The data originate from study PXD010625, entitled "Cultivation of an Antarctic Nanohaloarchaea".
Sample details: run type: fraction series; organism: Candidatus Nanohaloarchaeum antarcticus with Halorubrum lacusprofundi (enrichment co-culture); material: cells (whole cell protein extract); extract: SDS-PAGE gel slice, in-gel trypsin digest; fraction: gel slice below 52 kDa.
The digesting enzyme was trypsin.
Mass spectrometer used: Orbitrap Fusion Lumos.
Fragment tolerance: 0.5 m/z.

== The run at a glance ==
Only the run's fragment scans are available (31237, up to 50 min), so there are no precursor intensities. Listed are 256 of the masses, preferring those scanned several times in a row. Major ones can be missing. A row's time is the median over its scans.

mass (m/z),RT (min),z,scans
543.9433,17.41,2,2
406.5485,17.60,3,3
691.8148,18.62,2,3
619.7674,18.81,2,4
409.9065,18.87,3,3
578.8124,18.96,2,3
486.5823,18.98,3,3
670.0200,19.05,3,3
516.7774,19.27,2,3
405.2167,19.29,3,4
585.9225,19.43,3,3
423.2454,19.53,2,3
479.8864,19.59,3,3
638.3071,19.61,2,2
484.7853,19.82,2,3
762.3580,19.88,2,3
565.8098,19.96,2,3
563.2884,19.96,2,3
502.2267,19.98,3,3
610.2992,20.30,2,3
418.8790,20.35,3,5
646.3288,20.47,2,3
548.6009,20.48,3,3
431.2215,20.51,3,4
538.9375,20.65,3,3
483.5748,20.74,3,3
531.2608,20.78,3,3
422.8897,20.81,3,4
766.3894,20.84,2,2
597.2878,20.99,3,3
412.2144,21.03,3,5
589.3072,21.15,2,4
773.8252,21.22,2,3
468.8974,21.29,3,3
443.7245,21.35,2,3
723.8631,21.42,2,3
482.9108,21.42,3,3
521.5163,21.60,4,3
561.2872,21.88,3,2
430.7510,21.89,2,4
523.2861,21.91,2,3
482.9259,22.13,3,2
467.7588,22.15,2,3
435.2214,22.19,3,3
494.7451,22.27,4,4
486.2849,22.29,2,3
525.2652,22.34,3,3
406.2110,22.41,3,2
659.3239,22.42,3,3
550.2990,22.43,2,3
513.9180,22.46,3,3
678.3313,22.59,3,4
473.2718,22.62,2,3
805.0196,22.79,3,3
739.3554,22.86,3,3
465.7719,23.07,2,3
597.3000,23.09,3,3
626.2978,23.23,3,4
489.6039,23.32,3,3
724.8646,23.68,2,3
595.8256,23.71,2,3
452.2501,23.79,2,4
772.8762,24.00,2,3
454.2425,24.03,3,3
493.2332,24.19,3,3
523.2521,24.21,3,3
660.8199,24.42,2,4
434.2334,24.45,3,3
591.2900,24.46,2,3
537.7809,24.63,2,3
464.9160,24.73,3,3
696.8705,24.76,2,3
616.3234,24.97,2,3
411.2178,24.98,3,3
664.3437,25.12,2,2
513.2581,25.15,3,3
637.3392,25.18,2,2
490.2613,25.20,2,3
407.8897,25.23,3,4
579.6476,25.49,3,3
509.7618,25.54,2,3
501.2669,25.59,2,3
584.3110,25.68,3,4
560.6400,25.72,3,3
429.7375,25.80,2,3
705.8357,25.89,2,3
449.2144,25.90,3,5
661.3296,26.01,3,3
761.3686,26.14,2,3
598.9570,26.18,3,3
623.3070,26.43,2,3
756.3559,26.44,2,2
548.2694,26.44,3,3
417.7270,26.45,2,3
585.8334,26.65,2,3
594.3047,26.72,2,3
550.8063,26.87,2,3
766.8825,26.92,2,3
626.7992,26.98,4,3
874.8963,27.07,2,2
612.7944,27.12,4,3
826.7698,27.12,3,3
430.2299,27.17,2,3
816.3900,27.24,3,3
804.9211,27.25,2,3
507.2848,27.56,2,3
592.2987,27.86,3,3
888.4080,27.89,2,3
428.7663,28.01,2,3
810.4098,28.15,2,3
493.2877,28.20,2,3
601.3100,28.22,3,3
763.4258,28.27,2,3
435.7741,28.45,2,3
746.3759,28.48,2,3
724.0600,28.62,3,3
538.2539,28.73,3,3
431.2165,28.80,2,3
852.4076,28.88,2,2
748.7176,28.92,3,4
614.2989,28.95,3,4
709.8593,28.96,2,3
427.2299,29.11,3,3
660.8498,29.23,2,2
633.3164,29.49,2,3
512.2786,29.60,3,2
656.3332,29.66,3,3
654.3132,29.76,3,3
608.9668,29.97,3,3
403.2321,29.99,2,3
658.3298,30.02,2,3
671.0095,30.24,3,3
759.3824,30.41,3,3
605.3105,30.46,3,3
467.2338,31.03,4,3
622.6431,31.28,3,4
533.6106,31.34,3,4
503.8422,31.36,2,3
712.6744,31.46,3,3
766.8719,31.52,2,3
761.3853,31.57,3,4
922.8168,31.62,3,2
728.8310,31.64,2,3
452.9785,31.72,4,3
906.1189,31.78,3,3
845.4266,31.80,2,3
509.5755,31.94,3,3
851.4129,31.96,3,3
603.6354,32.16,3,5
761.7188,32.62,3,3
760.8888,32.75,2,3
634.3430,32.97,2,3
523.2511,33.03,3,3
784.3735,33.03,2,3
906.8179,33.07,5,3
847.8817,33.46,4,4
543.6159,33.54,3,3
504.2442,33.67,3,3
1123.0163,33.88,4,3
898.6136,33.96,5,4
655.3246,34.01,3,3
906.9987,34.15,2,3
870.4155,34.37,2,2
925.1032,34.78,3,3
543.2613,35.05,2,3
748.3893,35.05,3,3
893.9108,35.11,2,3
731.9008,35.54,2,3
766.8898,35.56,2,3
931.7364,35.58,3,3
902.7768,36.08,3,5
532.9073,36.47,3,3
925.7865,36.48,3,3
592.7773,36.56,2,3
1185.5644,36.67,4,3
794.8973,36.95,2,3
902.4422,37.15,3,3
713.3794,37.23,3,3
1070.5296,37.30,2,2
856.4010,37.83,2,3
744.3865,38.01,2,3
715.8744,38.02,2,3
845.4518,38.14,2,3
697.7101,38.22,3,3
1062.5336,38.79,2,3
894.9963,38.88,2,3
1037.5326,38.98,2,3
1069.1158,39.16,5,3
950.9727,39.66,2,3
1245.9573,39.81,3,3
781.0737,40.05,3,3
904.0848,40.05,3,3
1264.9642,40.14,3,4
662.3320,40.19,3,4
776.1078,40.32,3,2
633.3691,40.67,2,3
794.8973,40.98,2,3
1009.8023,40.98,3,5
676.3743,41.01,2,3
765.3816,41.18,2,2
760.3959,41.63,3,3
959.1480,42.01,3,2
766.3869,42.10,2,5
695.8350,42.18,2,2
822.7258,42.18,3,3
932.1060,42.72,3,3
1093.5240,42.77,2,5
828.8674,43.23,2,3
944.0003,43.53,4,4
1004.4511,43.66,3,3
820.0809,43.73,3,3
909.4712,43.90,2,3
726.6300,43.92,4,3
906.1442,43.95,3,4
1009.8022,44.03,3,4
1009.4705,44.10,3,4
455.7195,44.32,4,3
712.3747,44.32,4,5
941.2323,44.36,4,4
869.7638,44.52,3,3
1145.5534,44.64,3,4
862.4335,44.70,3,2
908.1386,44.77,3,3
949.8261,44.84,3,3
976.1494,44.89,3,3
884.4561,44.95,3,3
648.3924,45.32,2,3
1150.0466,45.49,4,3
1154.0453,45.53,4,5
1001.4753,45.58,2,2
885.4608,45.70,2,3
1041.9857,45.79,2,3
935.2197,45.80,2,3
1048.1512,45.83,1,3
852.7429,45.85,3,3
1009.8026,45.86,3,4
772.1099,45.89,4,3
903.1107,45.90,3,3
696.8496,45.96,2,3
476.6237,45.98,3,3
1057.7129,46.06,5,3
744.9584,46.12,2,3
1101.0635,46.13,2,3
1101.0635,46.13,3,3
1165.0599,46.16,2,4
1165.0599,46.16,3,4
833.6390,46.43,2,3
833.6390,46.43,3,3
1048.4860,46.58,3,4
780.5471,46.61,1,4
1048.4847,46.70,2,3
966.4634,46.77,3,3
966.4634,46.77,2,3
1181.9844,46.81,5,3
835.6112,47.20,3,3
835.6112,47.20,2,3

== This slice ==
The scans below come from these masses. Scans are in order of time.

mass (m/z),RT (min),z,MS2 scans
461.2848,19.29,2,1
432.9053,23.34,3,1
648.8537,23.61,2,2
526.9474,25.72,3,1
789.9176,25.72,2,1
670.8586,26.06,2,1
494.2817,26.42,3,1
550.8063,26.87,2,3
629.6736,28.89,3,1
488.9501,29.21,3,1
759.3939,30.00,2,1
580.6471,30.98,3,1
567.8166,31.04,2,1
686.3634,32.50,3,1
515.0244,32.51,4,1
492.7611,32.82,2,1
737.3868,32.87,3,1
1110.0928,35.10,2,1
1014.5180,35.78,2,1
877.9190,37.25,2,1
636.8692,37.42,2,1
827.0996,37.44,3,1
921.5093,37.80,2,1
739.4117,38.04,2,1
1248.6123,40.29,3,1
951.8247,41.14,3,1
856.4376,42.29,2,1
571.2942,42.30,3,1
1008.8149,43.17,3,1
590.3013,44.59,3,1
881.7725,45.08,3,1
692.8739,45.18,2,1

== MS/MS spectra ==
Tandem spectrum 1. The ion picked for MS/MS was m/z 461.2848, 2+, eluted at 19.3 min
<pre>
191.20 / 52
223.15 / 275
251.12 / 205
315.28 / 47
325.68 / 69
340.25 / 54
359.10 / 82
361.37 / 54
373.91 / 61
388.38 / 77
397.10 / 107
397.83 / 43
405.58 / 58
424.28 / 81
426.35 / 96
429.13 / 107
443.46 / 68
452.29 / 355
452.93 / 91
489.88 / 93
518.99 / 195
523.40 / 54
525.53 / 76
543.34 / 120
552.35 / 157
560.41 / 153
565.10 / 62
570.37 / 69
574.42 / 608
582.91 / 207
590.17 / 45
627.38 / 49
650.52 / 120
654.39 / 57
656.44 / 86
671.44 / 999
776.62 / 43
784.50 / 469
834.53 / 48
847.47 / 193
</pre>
Marked peaks: 570.37: y(5); 671.44: y(6); 784.50: y(7); 251.12: b(2); 340.25: y(3)-17; 654.39: y(6)-17; 223.15: a(2); 452.29: precursor-18(2+)
Likeliest peptide: HITGRPIK - good

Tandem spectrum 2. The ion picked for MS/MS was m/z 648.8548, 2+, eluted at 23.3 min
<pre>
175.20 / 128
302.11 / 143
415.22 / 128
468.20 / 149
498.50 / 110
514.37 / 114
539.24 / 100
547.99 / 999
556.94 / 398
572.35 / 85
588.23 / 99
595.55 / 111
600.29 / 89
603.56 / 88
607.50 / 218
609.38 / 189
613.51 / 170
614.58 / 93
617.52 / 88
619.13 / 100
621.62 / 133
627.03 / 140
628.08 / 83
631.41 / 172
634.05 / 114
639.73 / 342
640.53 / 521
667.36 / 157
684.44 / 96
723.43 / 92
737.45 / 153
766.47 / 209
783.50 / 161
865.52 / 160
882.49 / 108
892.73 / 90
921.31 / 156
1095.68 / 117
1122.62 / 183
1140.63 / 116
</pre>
Marked peaks: 175.20: y(1); 468.20: y(3); 684.44: y(5); 783.50: y(6); 882.49: y(7); 498.50: y(8)(2+); 547.99: y(9)(2+); 302.11: b(3); 415.22: b(4); 514.37: b(5); 613.51: b(6); 1122.62: b(10); 667.36: y(5)-17; 766.47: y(6)-17; 865.52: y(7)-17; 639.73: precursor-18(2+)
Likeliest peptide: SDVLVVSEHRR - firm

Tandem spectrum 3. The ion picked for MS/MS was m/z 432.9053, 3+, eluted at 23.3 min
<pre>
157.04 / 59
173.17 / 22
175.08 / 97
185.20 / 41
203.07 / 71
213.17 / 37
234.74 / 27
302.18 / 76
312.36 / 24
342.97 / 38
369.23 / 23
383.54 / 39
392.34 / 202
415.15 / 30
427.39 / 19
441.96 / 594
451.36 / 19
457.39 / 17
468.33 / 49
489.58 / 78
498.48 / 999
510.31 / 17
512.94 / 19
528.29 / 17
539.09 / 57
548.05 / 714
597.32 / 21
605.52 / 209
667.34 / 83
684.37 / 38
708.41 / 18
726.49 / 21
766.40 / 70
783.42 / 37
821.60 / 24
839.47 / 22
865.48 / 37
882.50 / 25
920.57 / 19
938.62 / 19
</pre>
Same neutral mass as scan 2, in a different charge state and at about the same time. The peaks in common include scan 2's b(3), y(3), y(5), y(6), y(7), y(8)(2+) and y(9)(2+).
Marked peaks: 468.33: y(3); 234.74: y(3)(2+); 597.32: y(4); 684.37: y(5); 342.97: y(5)(2+); 783.42: y(6); 392.34: y(6)(2+); 882.50: y(7); 441.96: y(7)(2+); 498.48: y(8)(2+); 548.05: y(9)(2+); 605.52: y(10)(2+); 203.07: b(2); 302.18: b(3); 667.34: y(5)-17; 766.40: y(6)-17; 865.48: y(7)-17; 175.08: y(1) or a(2)
Likeliest peptide: SDVLVVSEHRR - firm

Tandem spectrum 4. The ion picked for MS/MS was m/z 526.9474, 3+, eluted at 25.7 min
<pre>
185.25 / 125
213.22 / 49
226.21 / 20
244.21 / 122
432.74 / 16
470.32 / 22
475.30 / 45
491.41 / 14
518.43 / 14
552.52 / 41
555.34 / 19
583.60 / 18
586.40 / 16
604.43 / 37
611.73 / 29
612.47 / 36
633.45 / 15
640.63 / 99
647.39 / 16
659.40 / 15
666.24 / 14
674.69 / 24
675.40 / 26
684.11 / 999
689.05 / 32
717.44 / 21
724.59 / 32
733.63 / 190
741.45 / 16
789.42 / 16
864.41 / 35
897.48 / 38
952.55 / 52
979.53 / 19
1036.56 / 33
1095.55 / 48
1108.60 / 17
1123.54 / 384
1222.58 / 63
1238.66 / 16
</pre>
Marked peaks: 244.21: y(2); 470.32: y(4); 952.55: y(7); 1108.60: y(9); 1222.58: y(11); 611.73: y(11)(2+); 640.63: y(12)(2+); 684.11: y(13)(2+); 733.63: y(14)(2+); 213.22: b(2); 226.21: y(2)-18; 724.59: y(14)-18(2+); 185.25: a(2)
Likeliest peptide: IVSGGGGVYRYPEPK - firm

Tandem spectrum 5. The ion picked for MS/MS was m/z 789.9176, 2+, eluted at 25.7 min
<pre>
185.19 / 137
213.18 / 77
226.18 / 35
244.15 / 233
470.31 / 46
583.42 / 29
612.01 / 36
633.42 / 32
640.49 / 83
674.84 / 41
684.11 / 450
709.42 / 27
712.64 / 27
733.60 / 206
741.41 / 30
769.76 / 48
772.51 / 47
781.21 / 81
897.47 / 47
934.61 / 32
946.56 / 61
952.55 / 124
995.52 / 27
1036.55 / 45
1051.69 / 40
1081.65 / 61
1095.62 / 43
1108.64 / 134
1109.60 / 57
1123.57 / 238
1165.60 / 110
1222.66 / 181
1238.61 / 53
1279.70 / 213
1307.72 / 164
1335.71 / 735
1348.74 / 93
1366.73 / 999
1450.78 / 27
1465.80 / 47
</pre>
Same neutral mass as scan 4, at another charge and at about the same time. Shared peaks include scan 4's y(4), y(7), y(9), y(11), y(11)(2+), y(12)(2+), y(13)(2+) and y(14)(2+).
Marked peaks: 244.15: y(2); 470.31: y(4); 633.42: y(5); 952.55: y(7); 1051.69: y(8); 1108.64: y(9); 1165.60: y(10); 583.42: y(10)(2+); 1222.66: y(11); 612.01: y(11)(2+); 1279.70: y(12); 640.49: y(12)(2+); 1366.73: y(13); 684.11: y(13)(2+); 1465.80: y(14); 733.60: y(14)(2+); 213.18: b(2); 946.56: b(10); 1109.60: b(11); 1335.71: b(13); 226.18: y(2)-18; 934.61: y(7)-18; 1348.74: y(13)-18; 674.84: y(13)-18(2+); 185.19: a(2); 1081.65: a(11); 1307.72: a(13); 781.21: precursor-18(2+)
Likeliest peptide: IVSGGGGVYRYPEPK - firm

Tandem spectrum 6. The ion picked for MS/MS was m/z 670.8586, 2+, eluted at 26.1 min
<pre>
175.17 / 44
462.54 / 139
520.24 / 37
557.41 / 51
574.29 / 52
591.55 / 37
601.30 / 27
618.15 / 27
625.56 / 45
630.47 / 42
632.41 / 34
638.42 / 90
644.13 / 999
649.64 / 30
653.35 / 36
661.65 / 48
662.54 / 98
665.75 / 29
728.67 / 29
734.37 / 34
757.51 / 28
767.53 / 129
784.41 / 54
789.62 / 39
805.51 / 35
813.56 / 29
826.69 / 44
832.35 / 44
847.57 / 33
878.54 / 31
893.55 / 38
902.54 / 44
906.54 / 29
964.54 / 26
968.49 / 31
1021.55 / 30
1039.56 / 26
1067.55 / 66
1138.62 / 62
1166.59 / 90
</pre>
Marked peaks: 175.17: y(1); 557.41: y(5); 767.53: y(7); 462.54: y(8)(2+); 574.29: b(5); 784.41: b(7); 968.49: b(9); 1067.55: b(10); 1166.59: b(11); 906.54: y(8)-17; 1021.55: y(9)-17; 1039.56: a(10); 1138.62: a(11)
Likeliest peptide: AAC(cam)DRPLPSVVR - firm

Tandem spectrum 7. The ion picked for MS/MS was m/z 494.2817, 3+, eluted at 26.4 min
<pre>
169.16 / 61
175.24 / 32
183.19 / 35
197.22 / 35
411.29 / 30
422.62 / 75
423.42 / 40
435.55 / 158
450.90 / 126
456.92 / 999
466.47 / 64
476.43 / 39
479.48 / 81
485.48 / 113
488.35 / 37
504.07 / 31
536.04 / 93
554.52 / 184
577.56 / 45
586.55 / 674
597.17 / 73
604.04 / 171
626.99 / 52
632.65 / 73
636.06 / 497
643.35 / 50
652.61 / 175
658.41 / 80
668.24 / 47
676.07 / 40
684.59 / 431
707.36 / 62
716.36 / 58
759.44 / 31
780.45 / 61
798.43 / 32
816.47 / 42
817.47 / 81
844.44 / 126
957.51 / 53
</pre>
Marked peaks: 175.24: y(1); 707.36: y(5); 844.44: y(6); 422.62: y(6)(2+); 957.51: y(7); 479.48: y(7)(2+); 536.04: y(8)(2+); 586.55: y(9)(2+); 636.06: y(10)(2+); 684.59: y(11)(2+); 456.92: y(11)(3+); 411.29: b(4); 626.99: y(10)-18(2+); 183.19: a(2); 488.35: precursor-18(3+)
Likeliest peptide: LPVTLIHEM(ox)QKR - firm

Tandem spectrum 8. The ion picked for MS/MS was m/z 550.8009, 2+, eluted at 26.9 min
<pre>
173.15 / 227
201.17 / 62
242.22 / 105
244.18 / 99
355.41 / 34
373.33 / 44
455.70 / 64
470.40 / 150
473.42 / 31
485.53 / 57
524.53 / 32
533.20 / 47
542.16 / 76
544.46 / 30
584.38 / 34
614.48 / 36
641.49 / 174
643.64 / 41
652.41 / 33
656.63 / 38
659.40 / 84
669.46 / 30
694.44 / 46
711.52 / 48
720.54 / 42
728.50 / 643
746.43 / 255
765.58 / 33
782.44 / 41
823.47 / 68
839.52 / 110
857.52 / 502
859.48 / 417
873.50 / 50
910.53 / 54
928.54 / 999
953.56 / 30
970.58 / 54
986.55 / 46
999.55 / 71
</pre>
Marked peaks: 470.40: y(4); 584.38: y(5); 641.49: y(6); 728.50: y(7); 857.52: y(8); 928.54: y(9); 999.55: y(10); 173.15: b(2); 244.18: b(3); 242.22: y(2)-18; 839.52: y(8)-18; 910.53: y(9)-18; 823.47: b(9)-18
Likeliest peptide: TAAESGNPLLK - firm

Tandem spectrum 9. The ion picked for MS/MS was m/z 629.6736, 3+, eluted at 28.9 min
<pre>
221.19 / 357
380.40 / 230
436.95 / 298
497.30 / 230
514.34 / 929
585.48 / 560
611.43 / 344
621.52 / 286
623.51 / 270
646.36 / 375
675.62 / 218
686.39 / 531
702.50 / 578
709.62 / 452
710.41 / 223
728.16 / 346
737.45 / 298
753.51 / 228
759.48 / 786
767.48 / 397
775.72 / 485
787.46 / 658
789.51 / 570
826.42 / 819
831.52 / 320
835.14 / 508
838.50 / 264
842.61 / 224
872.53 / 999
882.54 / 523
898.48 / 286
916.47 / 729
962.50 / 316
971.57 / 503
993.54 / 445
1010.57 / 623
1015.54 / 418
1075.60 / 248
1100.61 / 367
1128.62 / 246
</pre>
Marked peaks: 514.34: y(4); 585.48: y(5); 686.39: y(6); 787.46: y(7); 916.47: y(8); 1015.54: y(9); 1128.62: y(10); 621.52: y(11)(2+); 646.36: b(5); 759.48: b(6); 380.40: b(6)(2+); 872.53: b(7); 436.95: b(7)(2+); 971.57: b(8); 1100.61: b(9); 497.30: y(4)-17; 898.48: y(8)-18
Likeliest peptide: RYPQTILVETTAPNQR - firm

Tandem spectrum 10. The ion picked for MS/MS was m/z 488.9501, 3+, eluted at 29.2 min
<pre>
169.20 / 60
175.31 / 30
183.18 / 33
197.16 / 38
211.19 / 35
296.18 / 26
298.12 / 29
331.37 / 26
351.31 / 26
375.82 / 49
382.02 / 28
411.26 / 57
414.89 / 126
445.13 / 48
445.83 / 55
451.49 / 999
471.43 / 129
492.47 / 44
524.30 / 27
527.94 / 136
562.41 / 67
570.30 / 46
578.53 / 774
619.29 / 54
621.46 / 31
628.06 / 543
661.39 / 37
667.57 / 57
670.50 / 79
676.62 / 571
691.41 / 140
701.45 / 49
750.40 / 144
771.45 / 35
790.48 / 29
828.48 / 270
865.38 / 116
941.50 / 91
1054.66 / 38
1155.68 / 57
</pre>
Against scan 7, the neutral mass is about 15.99 Da lighter. The peaks in common include scan 7's b(4) and y(1). Shifted by that mass, divided by the ion's charge: scan 7's y(5) to 691.41, y(6) to 828.48, y(6)(2+) to 414.89, y(7) to 941.50, y(7)(2+) to 471.43.
Marked peaks: 175.31: y(1); 562.41: y(4); 691.41: y(5); 828.48: y(6); 414.89: y(6)(2+); 941.50: y(7); 471.43: y(7)(2+); 1054.66: y(8); 527.94: y(8)(2+); 1155.68: y(9); 578.53: y(9)(2+); 628.06: y(10)(2+); 676.62: y(11)(2+); 451.49: y(11)(3+); 211.19: b(2); 411.26: b(4); 524.30: b(5); 667.57: y(11)-18(2+); 183.18: a(2)
Likeliest peptide: LPVTLIHEMQKR - firm

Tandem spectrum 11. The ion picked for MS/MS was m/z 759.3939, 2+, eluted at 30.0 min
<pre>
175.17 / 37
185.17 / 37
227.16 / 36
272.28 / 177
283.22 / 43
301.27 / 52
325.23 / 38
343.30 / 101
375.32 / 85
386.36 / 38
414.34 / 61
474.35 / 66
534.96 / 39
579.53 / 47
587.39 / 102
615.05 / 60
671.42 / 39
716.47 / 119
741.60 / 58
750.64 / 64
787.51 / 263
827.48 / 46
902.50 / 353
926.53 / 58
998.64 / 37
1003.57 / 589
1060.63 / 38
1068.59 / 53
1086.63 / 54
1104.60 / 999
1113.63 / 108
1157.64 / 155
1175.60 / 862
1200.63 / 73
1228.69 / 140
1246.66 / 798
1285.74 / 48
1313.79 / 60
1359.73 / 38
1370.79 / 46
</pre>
Marked peaks: 175.17: y(1); 375.32: y(3); 474.35: y(4); 587.39: y(5); 716.47: y(6); 787.51: y(7); 902.50: y(8); 1003.57: y(9); 1104.60: y(10); 1175.60: y(11); 1246.66: y(12); 1359.73: y(13); 272.28: b(3); 343.30: b(4); 414.34: b(5); 1086.63: y(10)-18; 1157.64: y(11)-18; 579.53: y(11)-18(2+); 1228.69: y(12)-18; 615.05: y(12)-18(2+); 671.42: y(13)-18(2+); 325.23: b(4)-18; 386.36: a(5); 750.64: precursor-18(2+)
Likeliest peptide: SAIAATTDAELVAER - firm

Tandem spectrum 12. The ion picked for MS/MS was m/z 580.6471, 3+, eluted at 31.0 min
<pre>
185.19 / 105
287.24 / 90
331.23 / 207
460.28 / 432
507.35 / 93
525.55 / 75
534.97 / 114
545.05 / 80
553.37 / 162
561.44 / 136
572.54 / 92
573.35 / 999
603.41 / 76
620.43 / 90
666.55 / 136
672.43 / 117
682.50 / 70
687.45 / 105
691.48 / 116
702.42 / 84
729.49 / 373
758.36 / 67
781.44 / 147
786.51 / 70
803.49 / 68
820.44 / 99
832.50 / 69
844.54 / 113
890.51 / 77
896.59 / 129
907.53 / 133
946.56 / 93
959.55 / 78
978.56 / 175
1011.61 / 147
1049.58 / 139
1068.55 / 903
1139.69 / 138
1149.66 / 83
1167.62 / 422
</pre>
Marked peaks: 331.23: y(3); 460.28: y(4); 573.35: y(5); 287.24: y(5)(2+); 672.43: y(6); 729.49: y(7); 844.54: y(8); 959.55: y(9); 553.37: b(5); 666.55: b(6); 781.44: b(7); 896.59: b(8); 1011.61: b(9); 1068.55: b(10); 534.97: b(10)(2+); 1167.62: b(11); 1149.66: b(11)-18
Likeliest peptide: VSRPILDDDGVIEGVR - firm

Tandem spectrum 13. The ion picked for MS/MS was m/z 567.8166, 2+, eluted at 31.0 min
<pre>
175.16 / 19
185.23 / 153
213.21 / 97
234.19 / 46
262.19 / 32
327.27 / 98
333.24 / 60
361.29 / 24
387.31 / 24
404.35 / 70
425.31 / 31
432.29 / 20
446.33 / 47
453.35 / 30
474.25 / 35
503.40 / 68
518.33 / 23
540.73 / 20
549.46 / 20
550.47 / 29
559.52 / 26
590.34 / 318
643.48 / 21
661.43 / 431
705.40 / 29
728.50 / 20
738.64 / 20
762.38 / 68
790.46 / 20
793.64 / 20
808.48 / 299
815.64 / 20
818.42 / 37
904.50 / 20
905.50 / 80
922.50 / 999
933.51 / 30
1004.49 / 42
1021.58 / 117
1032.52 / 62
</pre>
Marked peaks: 175.16: y(1); 333.24: y(3); 404.35: y(4); 503.40: y(5); 590.34: y(6); 661.43: y(7); 808.48: y(8); 922.50: y(9); 1021.58: y(10); 213.21: b(2); 327.27: b(3); 474.25: b(4); 387.31: y(4)-17; 643.48: y(7)-18; 790.46: y(8)-18; 904.50: y(9)-18; 905.50: y(9)-17; 1004.49: y(10)-17; 185.23: a(2); 446.33: a(4)
Likeliest peptide: IVNFASVAGTR - firm

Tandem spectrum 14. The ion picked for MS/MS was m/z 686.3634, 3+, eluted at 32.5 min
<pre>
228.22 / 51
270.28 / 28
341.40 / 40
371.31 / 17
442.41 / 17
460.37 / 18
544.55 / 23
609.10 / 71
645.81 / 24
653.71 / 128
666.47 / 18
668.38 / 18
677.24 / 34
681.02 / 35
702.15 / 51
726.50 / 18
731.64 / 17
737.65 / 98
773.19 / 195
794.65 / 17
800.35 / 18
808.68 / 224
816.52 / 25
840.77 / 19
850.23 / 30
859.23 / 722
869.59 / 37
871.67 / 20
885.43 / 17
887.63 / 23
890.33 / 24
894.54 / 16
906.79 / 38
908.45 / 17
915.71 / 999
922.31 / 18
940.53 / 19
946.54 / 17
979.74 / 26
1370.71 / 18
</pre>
Marked peaks: 887.63: y(7); 544.55: y(9)(2+); 609.10: y(10)(2+); 702.15: y(12)(2+); 737.65: y(13)(2+); 773.19: y(14)(2+); 808.68: y(15)(2+); 859.23: y(16)(2+); 915.71: y(17)(2+); 979.74: y(18)(2+); 653.71: y(18)(3+); 228.22: b(2); 341.40: b(3); 869.59: y(7)-18; 850.23: y(16)-18(2+); 906.79: y(17)-18(2+)
Likeliest peptide: VKITAAAADEAERAAEWVR - firm

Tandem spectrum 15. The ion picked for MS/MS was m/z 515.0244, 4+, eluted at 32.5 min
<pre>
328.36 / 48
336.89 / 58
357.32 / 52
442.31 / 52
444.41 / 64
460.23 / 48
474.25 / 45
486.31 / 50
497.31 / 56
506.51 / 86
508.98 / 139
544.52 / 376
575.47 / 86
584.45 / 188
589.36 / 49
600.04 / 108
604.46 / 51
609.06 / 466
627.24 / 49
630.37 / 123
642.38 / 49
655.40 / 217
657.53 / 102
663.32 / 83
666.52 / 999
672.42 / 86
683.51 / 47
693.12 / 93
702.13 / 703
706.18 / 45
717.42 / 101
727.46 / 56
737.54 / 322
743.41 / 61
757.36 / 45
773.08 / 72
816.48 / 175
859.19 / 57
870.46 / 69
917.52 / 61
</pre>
The same neutral mass as scan 14, at another charge and at about the same time. Recurring here: scan 14's y(9)(2+), y(10)(2+), y(12)(2+), y(13)(2+), y(14)(2+) and y(16)(2+).
Marked peaks: 460.23: y(3); 589.36: y(4); 508.98: y(8)(2+); 544.52: y(9)(2+); 609.06: y(10)(2+); 666.52: y(11)(2+); 702.13: y(12)(2+); 737.54: y(13)(2+); 773.08: y(14)(2+); 859.19: y(16)(2+); 442.31: b(4); 584.45: b(6); 655.40: b(7); 328.36: b(7)(2+); 642.38: y(5)-18; 870.46: y(7)-17; 600.04: y(10)-18(2+); 657.53: y(11)-18(2+); 693.12: y(12)-18(2+)
Likeliest peptide: VKITAAAADEAERAAEWVR - firm

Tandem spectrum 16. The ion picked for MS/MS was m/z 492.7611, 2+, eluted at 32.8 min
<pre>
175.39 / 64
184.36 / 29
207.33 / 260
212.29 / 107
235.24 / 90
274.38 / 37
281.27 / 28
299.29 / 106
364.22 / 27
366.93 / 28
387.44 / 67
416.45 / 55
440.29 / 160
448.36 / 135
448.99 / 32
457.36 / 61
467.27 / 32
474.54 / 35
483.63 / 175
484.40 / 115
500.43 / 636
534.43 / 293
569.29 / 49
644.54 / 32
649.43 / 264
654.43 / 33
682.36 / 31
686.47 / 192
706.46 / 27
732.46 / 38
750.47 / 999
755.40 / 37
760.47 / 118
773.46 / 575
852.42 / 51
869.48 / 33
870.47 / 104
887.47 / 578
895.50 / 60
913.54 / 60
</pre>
Marked peaks: 274.38: y(2); 387.44: y(3); 534.43: y(4); 649.43: y(5); 750.47: y(6); 913.54: y(7); 457.36: y(7)(2+); 235.24: b(2); 732.46: y(6)-18; 895.50: y(7)-18; 448.36: y(7)-18(2+); 207.33: a(2); 483.63: precursor-18(2+)
Likeliest peptide: AYTDFLVR - firm

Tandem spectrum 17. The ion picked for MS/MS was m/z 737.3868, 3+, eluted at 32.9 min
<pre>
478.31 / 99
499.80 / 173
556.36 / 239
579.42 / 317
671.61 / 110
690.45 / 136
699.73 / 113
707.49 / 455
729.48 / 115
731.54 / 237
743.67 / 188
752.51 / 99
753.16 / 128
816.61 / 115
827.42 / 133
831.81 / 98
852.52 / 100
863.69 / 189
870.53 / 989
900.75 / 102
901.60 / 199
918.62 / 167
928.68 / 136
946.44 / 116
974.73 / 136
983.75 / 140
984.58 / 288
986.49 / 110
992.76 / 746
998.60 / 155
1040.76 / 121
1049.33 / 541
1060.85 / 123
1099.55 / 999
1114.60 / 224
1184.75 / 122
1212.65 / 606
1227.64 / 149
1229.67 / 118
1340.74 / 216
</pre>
Marked peaks: 478.31: y(4); 579.42: y(5); 707.49: y(6); 870.53: y(7); 998.60: y(8); 499.80: y(8)(2+); 556.36: y(9)(2+); 671.61: y(11)(2+); 863.69: y(14)(2+); 992.76: y(16)(2+); 1049.33: y(17)(2+); 984.58: b(8); 1099.55: b(9); 1212.65: b(10); 1340.74: b(11); 752.51: b(12)(2+); 816.61: b(13)(2+); 690.45: y(6)-17; 743.67: b(12)-18(2+); 852.52: b(7)-17 or y(7)-18; 731.54: precursor-18(3+)
Likeliest peptide: ILEELRDDDLKYQTFVGR - firm

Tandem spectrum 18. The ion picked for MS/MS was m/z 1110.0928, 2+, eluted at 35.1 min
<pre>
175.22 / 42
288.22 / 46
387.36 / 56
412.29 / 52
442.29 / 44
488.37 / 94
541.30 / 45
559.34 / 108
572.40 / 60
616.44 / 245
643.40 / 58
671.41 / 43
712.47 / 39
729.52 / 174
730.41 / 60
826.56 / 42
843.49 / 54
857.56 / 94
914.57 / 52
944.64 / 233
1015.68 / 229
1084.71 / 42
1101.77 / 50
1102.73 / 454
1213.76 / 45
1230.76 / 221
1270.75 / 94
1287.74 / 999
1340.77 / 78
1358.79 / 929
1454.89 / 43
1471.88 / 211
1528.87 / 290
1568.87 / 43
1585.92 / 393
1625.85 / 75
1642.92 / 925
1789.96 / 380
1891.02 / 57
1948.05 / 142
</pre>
Marked peaks: 175.22: y(1); 288.22: y(2); 387.36: y(3); 488.37: y(4); 616.44: y(6); 729.52: y(7); 857.56: y(8); 944.64: y(9); 1015.68: y(10); 1102.73: y(11); 1230.76: y(12); 1287.74: y(13); 1358.79: y(14); 1471.88: y(15); 1528.87: y(16); 1585.92: y(17); 1642.92: y(18); 1789.96: y(19); 1891.02: y(20); 1948.05: y(21); 541.30: y(5)-18; 712.47: y(7)-17; 1084.71: y(11)-18; 1213.76: y(12)-17; 1270.75: y(13)-17; 1340.77: y(14)-18; 1454.89: y(15)-17; 1568.87: y(17)-17; 1625.85: y(18)-17; 412.29: b(5)-18; 843.49: b(10)-18; 914.57: b(11)-18; 559.34: b(6)-18 or y(5)
Likeliest peptide: TAVGTFGGGLAGQSASQLGATVIR - firm

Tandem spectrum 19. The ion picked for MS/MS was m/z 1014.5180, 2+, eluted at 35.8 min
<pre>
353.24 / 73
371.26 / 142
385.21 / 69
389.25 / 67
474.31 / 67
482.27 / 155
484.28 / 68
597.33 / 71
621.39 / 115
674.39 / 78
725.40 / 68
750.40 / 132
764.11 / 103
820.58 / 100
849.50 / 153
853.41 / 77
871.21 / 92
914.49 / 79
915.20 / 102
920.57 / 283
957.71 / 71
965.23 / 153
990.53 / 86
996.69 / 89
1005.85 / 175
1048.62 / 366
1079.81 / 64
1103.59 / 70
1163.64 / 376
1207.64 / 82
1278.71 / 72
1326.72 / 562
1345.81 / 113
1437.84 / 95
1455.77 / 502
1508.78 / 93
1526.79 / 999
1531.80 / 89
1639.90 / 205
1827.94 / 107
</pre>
Marked peaks: 621.39: y(5); 750.40: y(6); 849.50: y(7); 920.57: y(8); 1048.62: y(9); 1163.64: y(10); 1326.72: y(11); 1455.77: y(12); 1526.79: y(13); 764.11: y(13)(2+); 1639.90: y(14); 820.58: y(14)(2+); 871.21: y(15)(2+); 1827.94: y(16); 914.49: y(16)(2+); 965.23: y(17)(2+); 389.25: b(4); 1278.71: b(12); 1437.84: y(12)-18; 1508.78: y(13)-18; 371.26: b(4)-18; 484.28: b(5)-18; 474.31: a(5); 674.39: a(7); 1005.85: precursor-18(2+)
Likeliest peptide: VTSTIAEYDKAVELFGER - firm

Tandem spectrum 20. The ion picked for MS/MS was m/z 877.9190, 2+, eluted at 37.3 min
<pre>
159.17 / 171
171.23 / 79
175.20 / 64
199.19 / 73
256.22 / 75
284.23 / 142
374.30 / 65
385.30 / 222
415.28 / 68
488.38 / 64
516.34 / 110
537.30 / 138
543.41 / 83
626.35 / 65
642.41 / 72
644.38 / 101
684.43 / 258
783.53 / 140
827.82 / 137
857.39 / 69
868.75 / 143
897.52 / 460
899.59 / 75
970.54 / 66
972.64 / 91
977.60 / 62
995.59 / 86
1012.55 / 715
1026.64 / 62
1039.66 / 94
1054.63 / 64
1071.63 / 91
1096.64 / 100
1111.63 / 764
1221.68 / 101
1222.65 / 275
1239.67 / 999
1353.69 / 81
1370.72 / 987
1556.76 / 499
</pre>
Marked peaks: 175.20: y(1); 374.30: y(3); 537.30: y(4); 684.43: y(5); 783.53: y(6); 897.52: y(7); 1012.55: y(8); 1111.63: y(9); 1239.67: y(10); 1370.72: y(11); 1556.76: y(12); 827.82: y(13)(2+); 199.19: b(2); 385.30: b(3); 516.34: b(4); 644.38: b(5); 972.64: b(8); 1071.63: b(9); 995.59: y(8)-17; 1221.68: y(10)-18; 1222.65: y(10)-17; 626.35: b(5)-18; 1054.63: b(9)-17; 171.23: a(2); 488.38: a(4); 1353.69: y(11)-17 or a(11); 868.75: precursor-18(2+); 159.17: immonium W
Likeliest peptide: TPWMQVDNVFYQAR - firm

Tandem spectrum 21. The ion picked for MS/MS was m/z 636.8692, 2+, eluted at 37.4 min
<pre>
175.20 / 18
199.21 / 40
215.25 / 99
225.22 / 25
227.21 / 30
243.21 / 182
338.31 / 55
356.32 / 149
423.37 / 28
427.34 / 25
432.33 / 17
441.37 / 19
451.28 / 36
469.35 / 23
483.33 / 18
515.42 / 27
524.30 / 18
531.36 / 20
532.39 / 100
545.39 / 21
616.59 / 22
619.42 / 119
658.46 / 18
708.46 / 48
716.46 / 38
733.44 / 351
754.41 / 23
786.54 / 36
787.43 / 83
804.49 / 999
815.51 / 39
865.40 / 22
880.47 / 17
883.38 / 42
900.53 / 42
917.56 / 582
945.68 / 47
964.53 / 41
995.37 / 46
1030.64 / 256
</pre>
Marked peaks: 175.20: y(1); 532.39: y(4); 619.42: y(5); 733.44: y(6); 804.49: y(7); 917.56: y(8); 1030.64: y(9); 243.21: b(2); 356.32: b(3); 469.35: b(4); 515.42: y(4)-17; 716.46: y(6)-17; 786.54: y(7)-18; 787.43: y(7)-17; 900.53: y(8)-17; 225.22: b(2)-18; 338.31: b(3)-18; 451.28: b(4)-18; 215.25: a(2); 441.37: a(4)
Likeliest peptide: ELLIANSPIFR - firm

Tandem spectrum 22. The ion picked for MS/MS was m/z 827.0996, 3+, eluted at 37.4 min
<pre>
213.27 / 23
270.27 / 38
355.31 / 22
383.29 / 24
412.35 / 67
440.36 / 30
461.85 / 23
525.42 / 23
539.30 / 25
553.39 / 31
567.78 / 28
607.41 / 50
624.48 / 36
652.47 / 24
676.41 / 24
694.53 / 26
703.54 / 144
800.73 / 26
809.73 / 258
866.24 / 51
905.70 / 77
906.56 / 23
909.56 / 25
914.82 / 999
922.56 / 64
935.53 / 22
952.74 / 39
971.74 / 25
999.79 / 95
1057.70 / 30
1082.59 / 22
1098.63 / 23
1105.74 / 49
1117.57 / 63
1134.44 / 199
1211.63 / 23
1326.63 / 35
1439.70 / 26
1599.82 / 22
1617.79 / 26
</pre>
Marked peaks: 607.41: y(4); 922.56: y(7); 461.85: y(7)(2+); 567.78: y(9)(2+); 703.54: y(12)(2+); 1617.79: y(14); 809.73: y(14)(2+); 866.24: y(15)(2+); 914.82: y(16)(2+); 999.79: y(18)(2+); 1105.74: y(20)(2+); 1134.44: y(21)(2+); 213.27: b(2); 270.27: b(3); 539.30: b(6); 652.47: b(7); 1117.57: y(9)-17; 694.53: y(12)-18(2+); 1599.82: y(14)-18
Likeliest peptide: VLGPDGIPLPDATVPDLSDERFR - firm

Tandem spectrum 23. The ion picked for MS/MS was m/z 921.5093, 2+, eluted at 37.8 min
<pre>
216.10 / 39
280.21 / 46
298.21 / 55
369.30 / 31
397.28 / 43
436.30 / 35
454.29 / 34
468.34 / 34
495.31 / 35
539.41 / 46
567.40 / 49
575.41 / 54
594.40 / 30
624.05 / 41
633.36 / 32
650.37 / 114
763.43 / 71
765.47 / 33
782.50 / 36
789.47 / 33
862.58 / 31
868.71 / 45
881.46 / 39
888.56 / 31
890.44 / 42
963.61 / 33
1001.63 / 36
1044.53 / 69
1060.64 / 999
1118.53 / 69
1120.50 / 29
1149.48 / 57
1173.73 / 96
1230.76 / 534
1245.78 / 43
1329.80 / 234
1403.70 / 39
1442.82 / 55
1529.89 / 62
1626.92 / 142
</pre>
Marked peaks: 650.37: y(6); 763.43: y(7); 1060.64: y(10); 1173.73: y(11); 1230.76: y(12); 1329.80: y(13); 1442.82: y(14); 1529.89: y(15); 1626.92: y(16); 216.10: b(2); 782.50: b(8); 633.36: y(6)-17; 495.31: b(5)-18; 594.40: b(6)-18; 765.47: b(8)-17
Likeliest peptide: SQPSLVGLPTVLPSYAGR - firm

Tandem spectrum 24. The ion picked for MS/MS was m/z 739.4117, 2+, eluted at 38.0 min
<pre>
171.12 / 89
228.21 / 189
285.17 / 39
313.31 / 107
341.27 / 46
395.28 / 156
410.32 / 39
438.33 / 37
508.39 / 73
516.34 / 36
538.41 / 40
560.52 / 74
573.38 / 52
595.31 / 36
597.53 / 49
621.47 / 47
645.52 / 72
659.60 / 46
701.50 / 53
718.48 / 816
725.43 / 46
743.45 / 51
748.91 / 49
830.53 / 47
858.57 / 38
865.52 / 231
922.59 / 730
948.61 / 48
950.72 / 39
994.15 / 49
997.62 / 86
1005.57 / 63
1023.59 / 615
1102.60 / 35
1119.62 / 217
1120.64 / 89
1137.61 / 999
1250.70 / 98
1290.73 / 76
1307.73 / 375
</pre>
Marked peaks: 395.28: y(3); 508.39: y(4); 621.47: y(5); 718.48: y(6); 865.52: y(7); 922.59: y(8); 1023.59: y(9); 1137.61: y(10); 1250.70: y(11); 1307.73: y(12); 171.12: b(2); 228.21: b(3); 341.27: b(4); 701.50: y(6)-17; 1005.57: y(9)-18; 1119.62: y(10)-18; 560.52: y(10)-18(2+); 1290.73: y(12)-17; 645.52: y(12)-18(2+); 438.33: b(5)-17; 538.41: b(6)-18; 595.31: b(7)-18; 743.45: b(8)-17; 313.31: a(4)
Likeliest peptide: AVGLNTGFPLIGYR - firm

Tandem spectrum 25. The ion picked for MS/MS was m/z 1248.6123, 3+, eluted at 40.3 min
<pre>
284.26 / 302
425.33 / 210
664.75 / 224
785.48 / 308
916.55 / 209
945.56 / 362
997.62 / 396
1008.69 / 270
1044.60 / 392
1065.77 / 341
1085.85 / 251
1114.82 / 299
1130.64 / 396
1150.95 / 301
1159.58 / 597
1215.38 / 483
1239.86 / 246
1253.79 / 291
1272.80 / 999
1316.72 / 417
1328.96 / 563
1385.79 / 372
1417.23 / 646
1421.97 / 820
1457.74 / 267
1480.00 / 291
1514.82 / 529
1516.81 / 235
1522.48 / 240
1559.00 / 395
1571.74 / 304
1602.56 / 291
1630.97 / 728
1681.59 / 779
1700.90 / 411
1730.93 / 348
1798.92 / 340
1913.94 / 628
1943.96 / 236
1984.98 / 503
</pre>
Marked peaks: 945.56: y(8); 1130.64: y(10); 1316.72: y(12); 1516.81: y(14); 1700.90: y(16); 1943.96: y(19); 1065.77: y(21)(2+); 1150.95: y(23)(2+); 1215.38: y(24)(2+); 1272.80: y(25)(2+); 1328.96: y(26)(2+); 1421.97: y(27)(2+); 1480.00: y(28)(2+); 1559.00: y(30)(2+); 1602.56: y(31)(2+); 1630.97: y(32)(2+); 1681.59: y(33)(2+); 1730.93: y(34)(2+); 284.26: b(3); 1114.82: b(23)(2+); 1798.92: y(17)-17
Likeliest peptide: IAVVTGSGTDWLDEAVDAGADALVTGEGKGQVYHDAR - firm

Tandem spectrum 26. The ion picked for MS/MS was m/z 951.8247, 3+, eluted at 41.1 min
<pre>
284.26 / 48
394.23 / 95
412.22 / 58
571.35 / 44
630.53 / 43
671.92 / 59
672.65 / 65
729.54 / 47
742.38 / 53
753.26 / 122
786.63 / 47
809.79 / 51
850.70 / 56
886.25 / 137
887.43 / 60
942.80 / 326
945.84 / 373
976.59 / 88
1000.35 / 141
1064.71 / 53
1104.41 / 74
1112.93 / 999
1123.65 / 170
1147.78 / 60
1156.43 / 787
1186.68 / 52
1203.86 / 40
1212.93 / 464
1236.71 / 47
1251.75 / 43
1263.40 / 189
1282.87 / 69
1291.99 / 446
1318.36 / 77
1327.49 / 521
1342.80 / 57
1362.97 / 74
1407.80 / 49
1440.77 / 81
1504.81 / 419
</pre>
Marked peaks: 571.35: y(5); 1186.68: y(11); 1342.80: y(12); 671.92: y(12)(2+); 850.70: y(15)(2+); 886.25: y(16)(2+); 942.80: y(17)(2+); 1112.93: y(20)(2+); 1156.43: y(21)(2+); 1212.93: y(22)(2+); 1263.40: y(23)(2+); 1291.99: y(24)(2+); 1327.49: y(25)(2+); 1362.97: y(26)(2+); 1440.77: y(13)-17; 1318.36: y(25)-18(2+); 412.22: b(5)-17; 1000.35: y(10) or y(18)(2+); 945.84: precursor-18(3+)
Likeliest peptide: QAAGTLSPQDLAELDRWLSASAPGIER picked at isotope +1 - firm

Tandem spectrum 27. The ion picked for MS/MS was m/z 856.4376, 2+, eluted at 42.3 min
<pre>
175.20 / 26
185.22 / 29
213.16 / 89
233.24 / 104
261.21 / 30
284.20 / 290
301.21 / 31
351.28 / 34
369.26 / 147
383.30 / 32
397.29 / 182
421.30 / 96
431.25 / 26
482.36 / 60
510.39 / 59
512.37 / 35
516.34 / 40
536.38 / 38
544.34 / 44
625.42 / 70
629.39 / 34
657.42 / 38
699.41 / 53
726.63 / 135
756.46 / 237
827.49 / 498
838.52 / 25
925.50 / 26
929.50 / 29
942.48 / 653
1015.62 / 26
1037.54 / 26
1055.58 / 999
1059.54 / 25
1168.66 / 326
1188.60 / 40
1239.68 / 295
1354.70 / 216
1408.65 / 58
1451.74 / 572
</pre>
Marked peaks: 175.20: y(1); 421.30: y(3); 536.38: y(4); 699.41: y(5); 756.46: y(6); 827.49: y(7); 942.48: y(8); 1055.58: y(9); 1168.66: y(10); 1239.68: y(11); 1354.70: y(12); 1451.74: y(13); 726.63: y(13)(2+); 261.21: b(2); 544.34: b(5); 657.42: b(6); 925.50: y(8)-17; 1037.54: y(9)-18; 233.24: a(2); 516.34: a(5); 629.39: a(6)
Likeliest peptide: FLPDAILDAGYDFVR - firm

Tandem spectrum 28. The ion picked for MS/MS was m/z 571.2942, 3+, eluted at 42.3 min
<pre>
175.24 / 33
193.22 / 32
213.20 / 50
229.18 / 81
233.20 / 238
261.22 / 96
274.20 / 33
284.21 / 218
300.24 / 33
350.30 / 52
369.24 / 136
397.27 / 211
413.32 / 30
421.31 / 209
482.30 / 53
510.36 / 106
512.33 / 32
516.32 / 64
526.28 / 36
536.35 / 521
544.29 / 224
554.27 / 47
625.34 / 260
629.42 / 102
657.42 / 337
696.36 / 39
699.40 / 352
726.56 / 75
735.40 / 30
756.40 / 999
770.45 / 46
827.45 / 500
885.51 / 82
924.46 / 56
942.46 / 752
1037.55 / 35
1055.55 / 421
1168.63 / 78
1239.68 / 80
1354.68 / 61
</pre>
Same neutral mass as scan 27, in a different charge state and at about the same time. Shared peaks include scan 27's y(6), y(7), y(8), y(9), y(10), y(11), y(12) and y(13)(2+).
Marked peaks: 175.24: y(1); 274.20: y(2); 421.31: y(3); 536.35: y(4); 699.40: y(5); 350.30: y(5)(2+); 756.40: y(6); 827.45: y(7); 942.46: y(8); 1055.55: y(9); 1168.63: y(10); 1239.68: y(11); 1354.68: y(12); 726.56: y(13)(2+); 261.22: b(2); 544.29: b(5); 657.42: b(6); 770.45: b(7); 885.51: b(8); 924.46: y(8)-18; 1037.55: y(9)-18; 526.28: b(5)-18; 233.20: a(2); 516.32: a(5); 629.42: a(6)
Likeliest peptide: FLPDAILDAGYDFVR - firm

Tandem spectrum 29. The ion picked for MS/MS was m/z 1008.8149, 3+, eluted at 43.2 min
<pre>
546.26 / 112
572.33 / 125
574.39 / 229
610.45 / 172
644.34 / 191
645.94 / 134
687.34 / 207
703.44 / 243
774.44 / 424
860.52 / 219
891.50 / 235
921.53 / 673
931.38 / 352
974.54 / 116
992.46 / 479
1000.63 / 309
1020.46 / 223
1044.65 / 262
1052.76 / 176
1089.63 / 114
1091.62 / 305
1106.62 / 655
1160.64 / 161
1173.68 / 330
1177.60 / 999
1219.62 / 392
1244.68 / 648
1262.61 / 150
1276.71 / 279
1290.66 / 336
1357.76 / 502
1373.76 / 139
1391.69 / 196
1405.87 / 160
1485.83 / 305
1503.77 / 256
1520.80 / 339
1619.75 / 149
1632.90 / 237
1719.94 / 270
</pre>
Marked peaks: 574.39: y(6); 703.44: y(7); 774.44: y(8); 921.53: y(9); 992.46: y(10); 1106.62: y(11); 1177.60: y(12); 1276.71: y(13); 1405.87: y(14); 1520.80: y(15); 572.33: b(5); 891.50: b(8); 1020.46: b(9); 1091.62: b(10); 546.26: b(10)(2+); 1219.62: b(11); 610.45: b(11)(2+); 1290.66: b(12); 645.94: b(12)(2+); 1391.69: b(13); 1619.75: b(15); 1052.76: b(20)(2+); 974.54: y(10)-18; 1089.63: y(11)-17; 1160.64: y(12)-17; 1503.77: y(15)-17; 1373.76: b(13)-18; 1262.61: a(12)
Likeliest peptide: SAREQFGDEAQATLDEVANAFAEAGATVR - firm

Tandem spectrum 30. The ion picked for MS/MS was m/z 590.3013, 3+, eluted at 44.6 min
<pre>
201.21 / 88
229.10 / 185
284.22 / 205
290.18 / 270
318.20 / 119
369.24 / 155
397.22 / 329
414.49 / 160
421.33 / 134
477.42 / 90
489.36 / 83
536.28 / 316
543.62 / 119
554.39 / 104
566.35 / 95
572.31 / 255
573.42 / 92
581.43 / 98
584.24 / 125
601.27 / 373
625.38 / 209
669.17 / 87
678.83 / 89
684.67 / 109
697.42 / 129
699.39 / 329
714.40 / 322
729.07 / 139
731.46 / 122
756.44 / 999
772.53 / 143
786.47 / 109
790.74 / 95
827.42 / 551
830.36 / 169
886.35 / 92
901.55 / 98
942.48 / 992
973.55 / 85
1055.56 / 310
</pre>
Against scan 28, this peptide measures about 57.02 Da heavier. Shared peaks include that scan's y(3), y(4), y(5), y(6), y(7) and y(9). Shifted by that mass: scan 28's b(2) to 318.20, b(5) to 601.27, b(6) to 714.40.
Marked peaks: 421.33: y(3); 536.28: y(4); 699.39: y(5); 756.44: y(6); 827.42: y(7); 1055.56: y(9); 318.20: b(2); 601.27: b(5); 714.40: b(6); 397.22: b(3)-18; 290.18: a(2); 414.49: b(7)(2+) or y(7)(2+); 942.48: y(8) or b(8)
Likeliest peptide: (cam)-FLPDAILDAGYDFVR - fair or FLPD(cam)AILDAGYDFVR - speculative
Positional isomers that this scan does not fully resolve.

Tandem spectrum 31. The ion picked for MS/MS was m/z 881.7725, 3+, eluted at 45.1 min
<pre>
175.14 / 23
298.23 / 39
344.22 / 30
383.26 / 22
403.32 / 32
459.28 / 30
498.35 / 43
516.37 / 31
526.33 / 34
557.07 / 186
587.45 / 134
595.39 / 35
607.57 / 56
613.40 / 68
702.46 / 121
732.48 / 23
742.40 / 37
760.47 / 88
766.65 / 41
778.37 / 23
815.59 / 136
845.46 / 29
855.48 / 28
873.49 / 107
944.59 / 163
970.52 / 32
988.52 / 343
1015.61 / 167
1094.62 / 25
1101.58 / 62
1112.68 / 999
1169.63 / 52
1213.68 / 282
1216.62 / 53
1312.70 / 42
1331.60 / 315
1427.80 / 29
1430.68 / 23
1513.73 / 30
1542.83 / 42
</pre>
Marked peaks: 175.14: y(1); 403.32: y(3); 516.37: y(4); 587.45: y(5); 702.46: y(6); 815.59: y(7); 944.59: y(8); 1015.61: y(9); 1112.68: y(10); 557.07: y(10)(2+); 1213.68: y(11); 607.57: y(11)(2+); 1312.70: y(12); 1427.80: y(13); 1542.83: y(14); 383.26: b(4); 613.40: b(6); 760.47: b(7); 873.49: b(8); 988.52: b(9); 1101.58: b(10); 1216.62: b(11); 1331.60: b(12); 1430.68: b(13); 766.65: b(14)(2+); 1094.62: y(10)-18; 595.39: b(6)-18; 742.40: b(7)-18; 855.48: b(8)-18; 970.52: b(9)-18; 1513.73: b(14)-18; 732.48: a(7); 845.46: a(8)
Likeliest peptide: PLATDDFLDIDDVTPAELDALLDR - firm

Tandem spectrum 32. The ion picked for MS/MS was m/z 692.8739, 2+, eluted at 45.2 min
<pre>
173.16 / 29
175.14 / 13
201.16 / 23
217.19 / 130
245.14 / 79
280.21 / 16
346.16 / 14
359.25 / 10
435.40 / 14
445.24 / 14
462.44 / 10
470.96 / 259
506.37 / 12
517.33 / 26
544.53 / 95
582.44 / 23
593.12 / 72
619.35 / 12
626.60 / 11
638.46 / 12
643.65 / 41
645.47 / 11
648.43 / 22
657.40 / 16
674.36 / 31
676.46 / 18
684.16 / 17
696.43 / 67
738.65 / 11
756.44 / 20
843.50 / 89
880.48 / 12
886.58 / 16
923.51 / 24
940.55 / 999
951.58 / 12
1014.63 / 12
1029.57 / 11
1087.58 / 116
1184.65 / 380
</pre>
Marked peaks: 175.14: y(1); 582.44: y(4); 696.43: y(5); 843.50: y(6); 940.55: y(7); 470.96: y(7)(2+); 1087.58: y(8); 544.53: y(8)(2+); 1184.65: y(9); 593.12: y(9)(2+); 643.65: y(10)(2+); 201.16: b(2); 923.51: y(7)-17; 280.21: b(3)-18; 173.16: a(2)
Likeliest peptide: VTPFPFNFIFR - firm

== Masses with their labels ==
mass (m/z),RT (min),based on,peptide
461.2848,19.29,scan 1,HITGRPIK
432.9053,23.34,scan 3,SDVLVVSEHRR
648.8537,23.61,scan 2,SDVLVVSEHRR
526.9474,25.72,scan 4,IVSGGGGVYRYPEPK
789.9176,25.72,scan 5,IVSGGGGVYRYPEPK
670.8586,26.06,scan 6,AAC(cam)DRPLPSVVR
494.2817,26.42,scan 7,LPVTLIHEM(ox)QKR
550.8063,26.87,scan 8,TAAESGNPLLK
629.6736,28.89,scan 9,RYPQTILVETTAPNQR
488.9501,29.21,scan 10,LPVTLIHEMQKR
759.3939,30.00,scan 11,SAIAATTDAELVAER
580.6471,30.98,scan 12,VSRPILDDDGVIEGVR
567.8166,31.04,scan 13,IVNFASVAGTR
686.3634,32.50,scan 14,VKITAAAADEAERAAEWVR
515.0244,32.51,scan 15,VKITAAAADEAERAAEWVR
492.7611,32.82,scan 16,AYTDFLVR
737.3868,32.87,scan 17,ILEELRDDDLKYQTFVGR
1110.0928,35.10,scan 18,TAVGTFGGGLAGQSASQLGATVIR
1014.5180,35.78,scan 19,VTSTIAEYDKAVELFGER
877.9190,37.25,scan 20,TPWMQVDNVFYQAR
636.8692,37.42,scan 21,ELLIANSPIFR
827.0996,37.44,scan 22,VLGPDGIPLPDATVPDLSDERFR
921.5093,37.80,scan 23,SQPSLVGLPTVLPSYAGR
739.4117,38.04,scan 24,AVGLNTGFPLIGYR
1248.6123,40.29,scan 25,IAVVTGSGTDWLDEAVDAGADALVTGEGKGQVYHDAR
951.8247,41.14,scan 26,QAAGTLSPQDLAELDRWLSASAPGIER picked at isotope +1
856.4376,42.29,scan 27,FLPDAILDAGYDFVR
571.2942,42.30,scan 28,FLPDAILDAGYDFVR
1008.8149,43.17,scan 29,SAREQFGDEAQATLDEVANAFAEAGATVR
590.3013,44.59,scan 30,(cam)-FLPDAILDAGYDFVR (uncertain)
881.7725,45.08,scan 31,PLATDDFLDIDDVTPAELDALLDR
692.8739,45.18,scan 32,VTPFPFNFIFR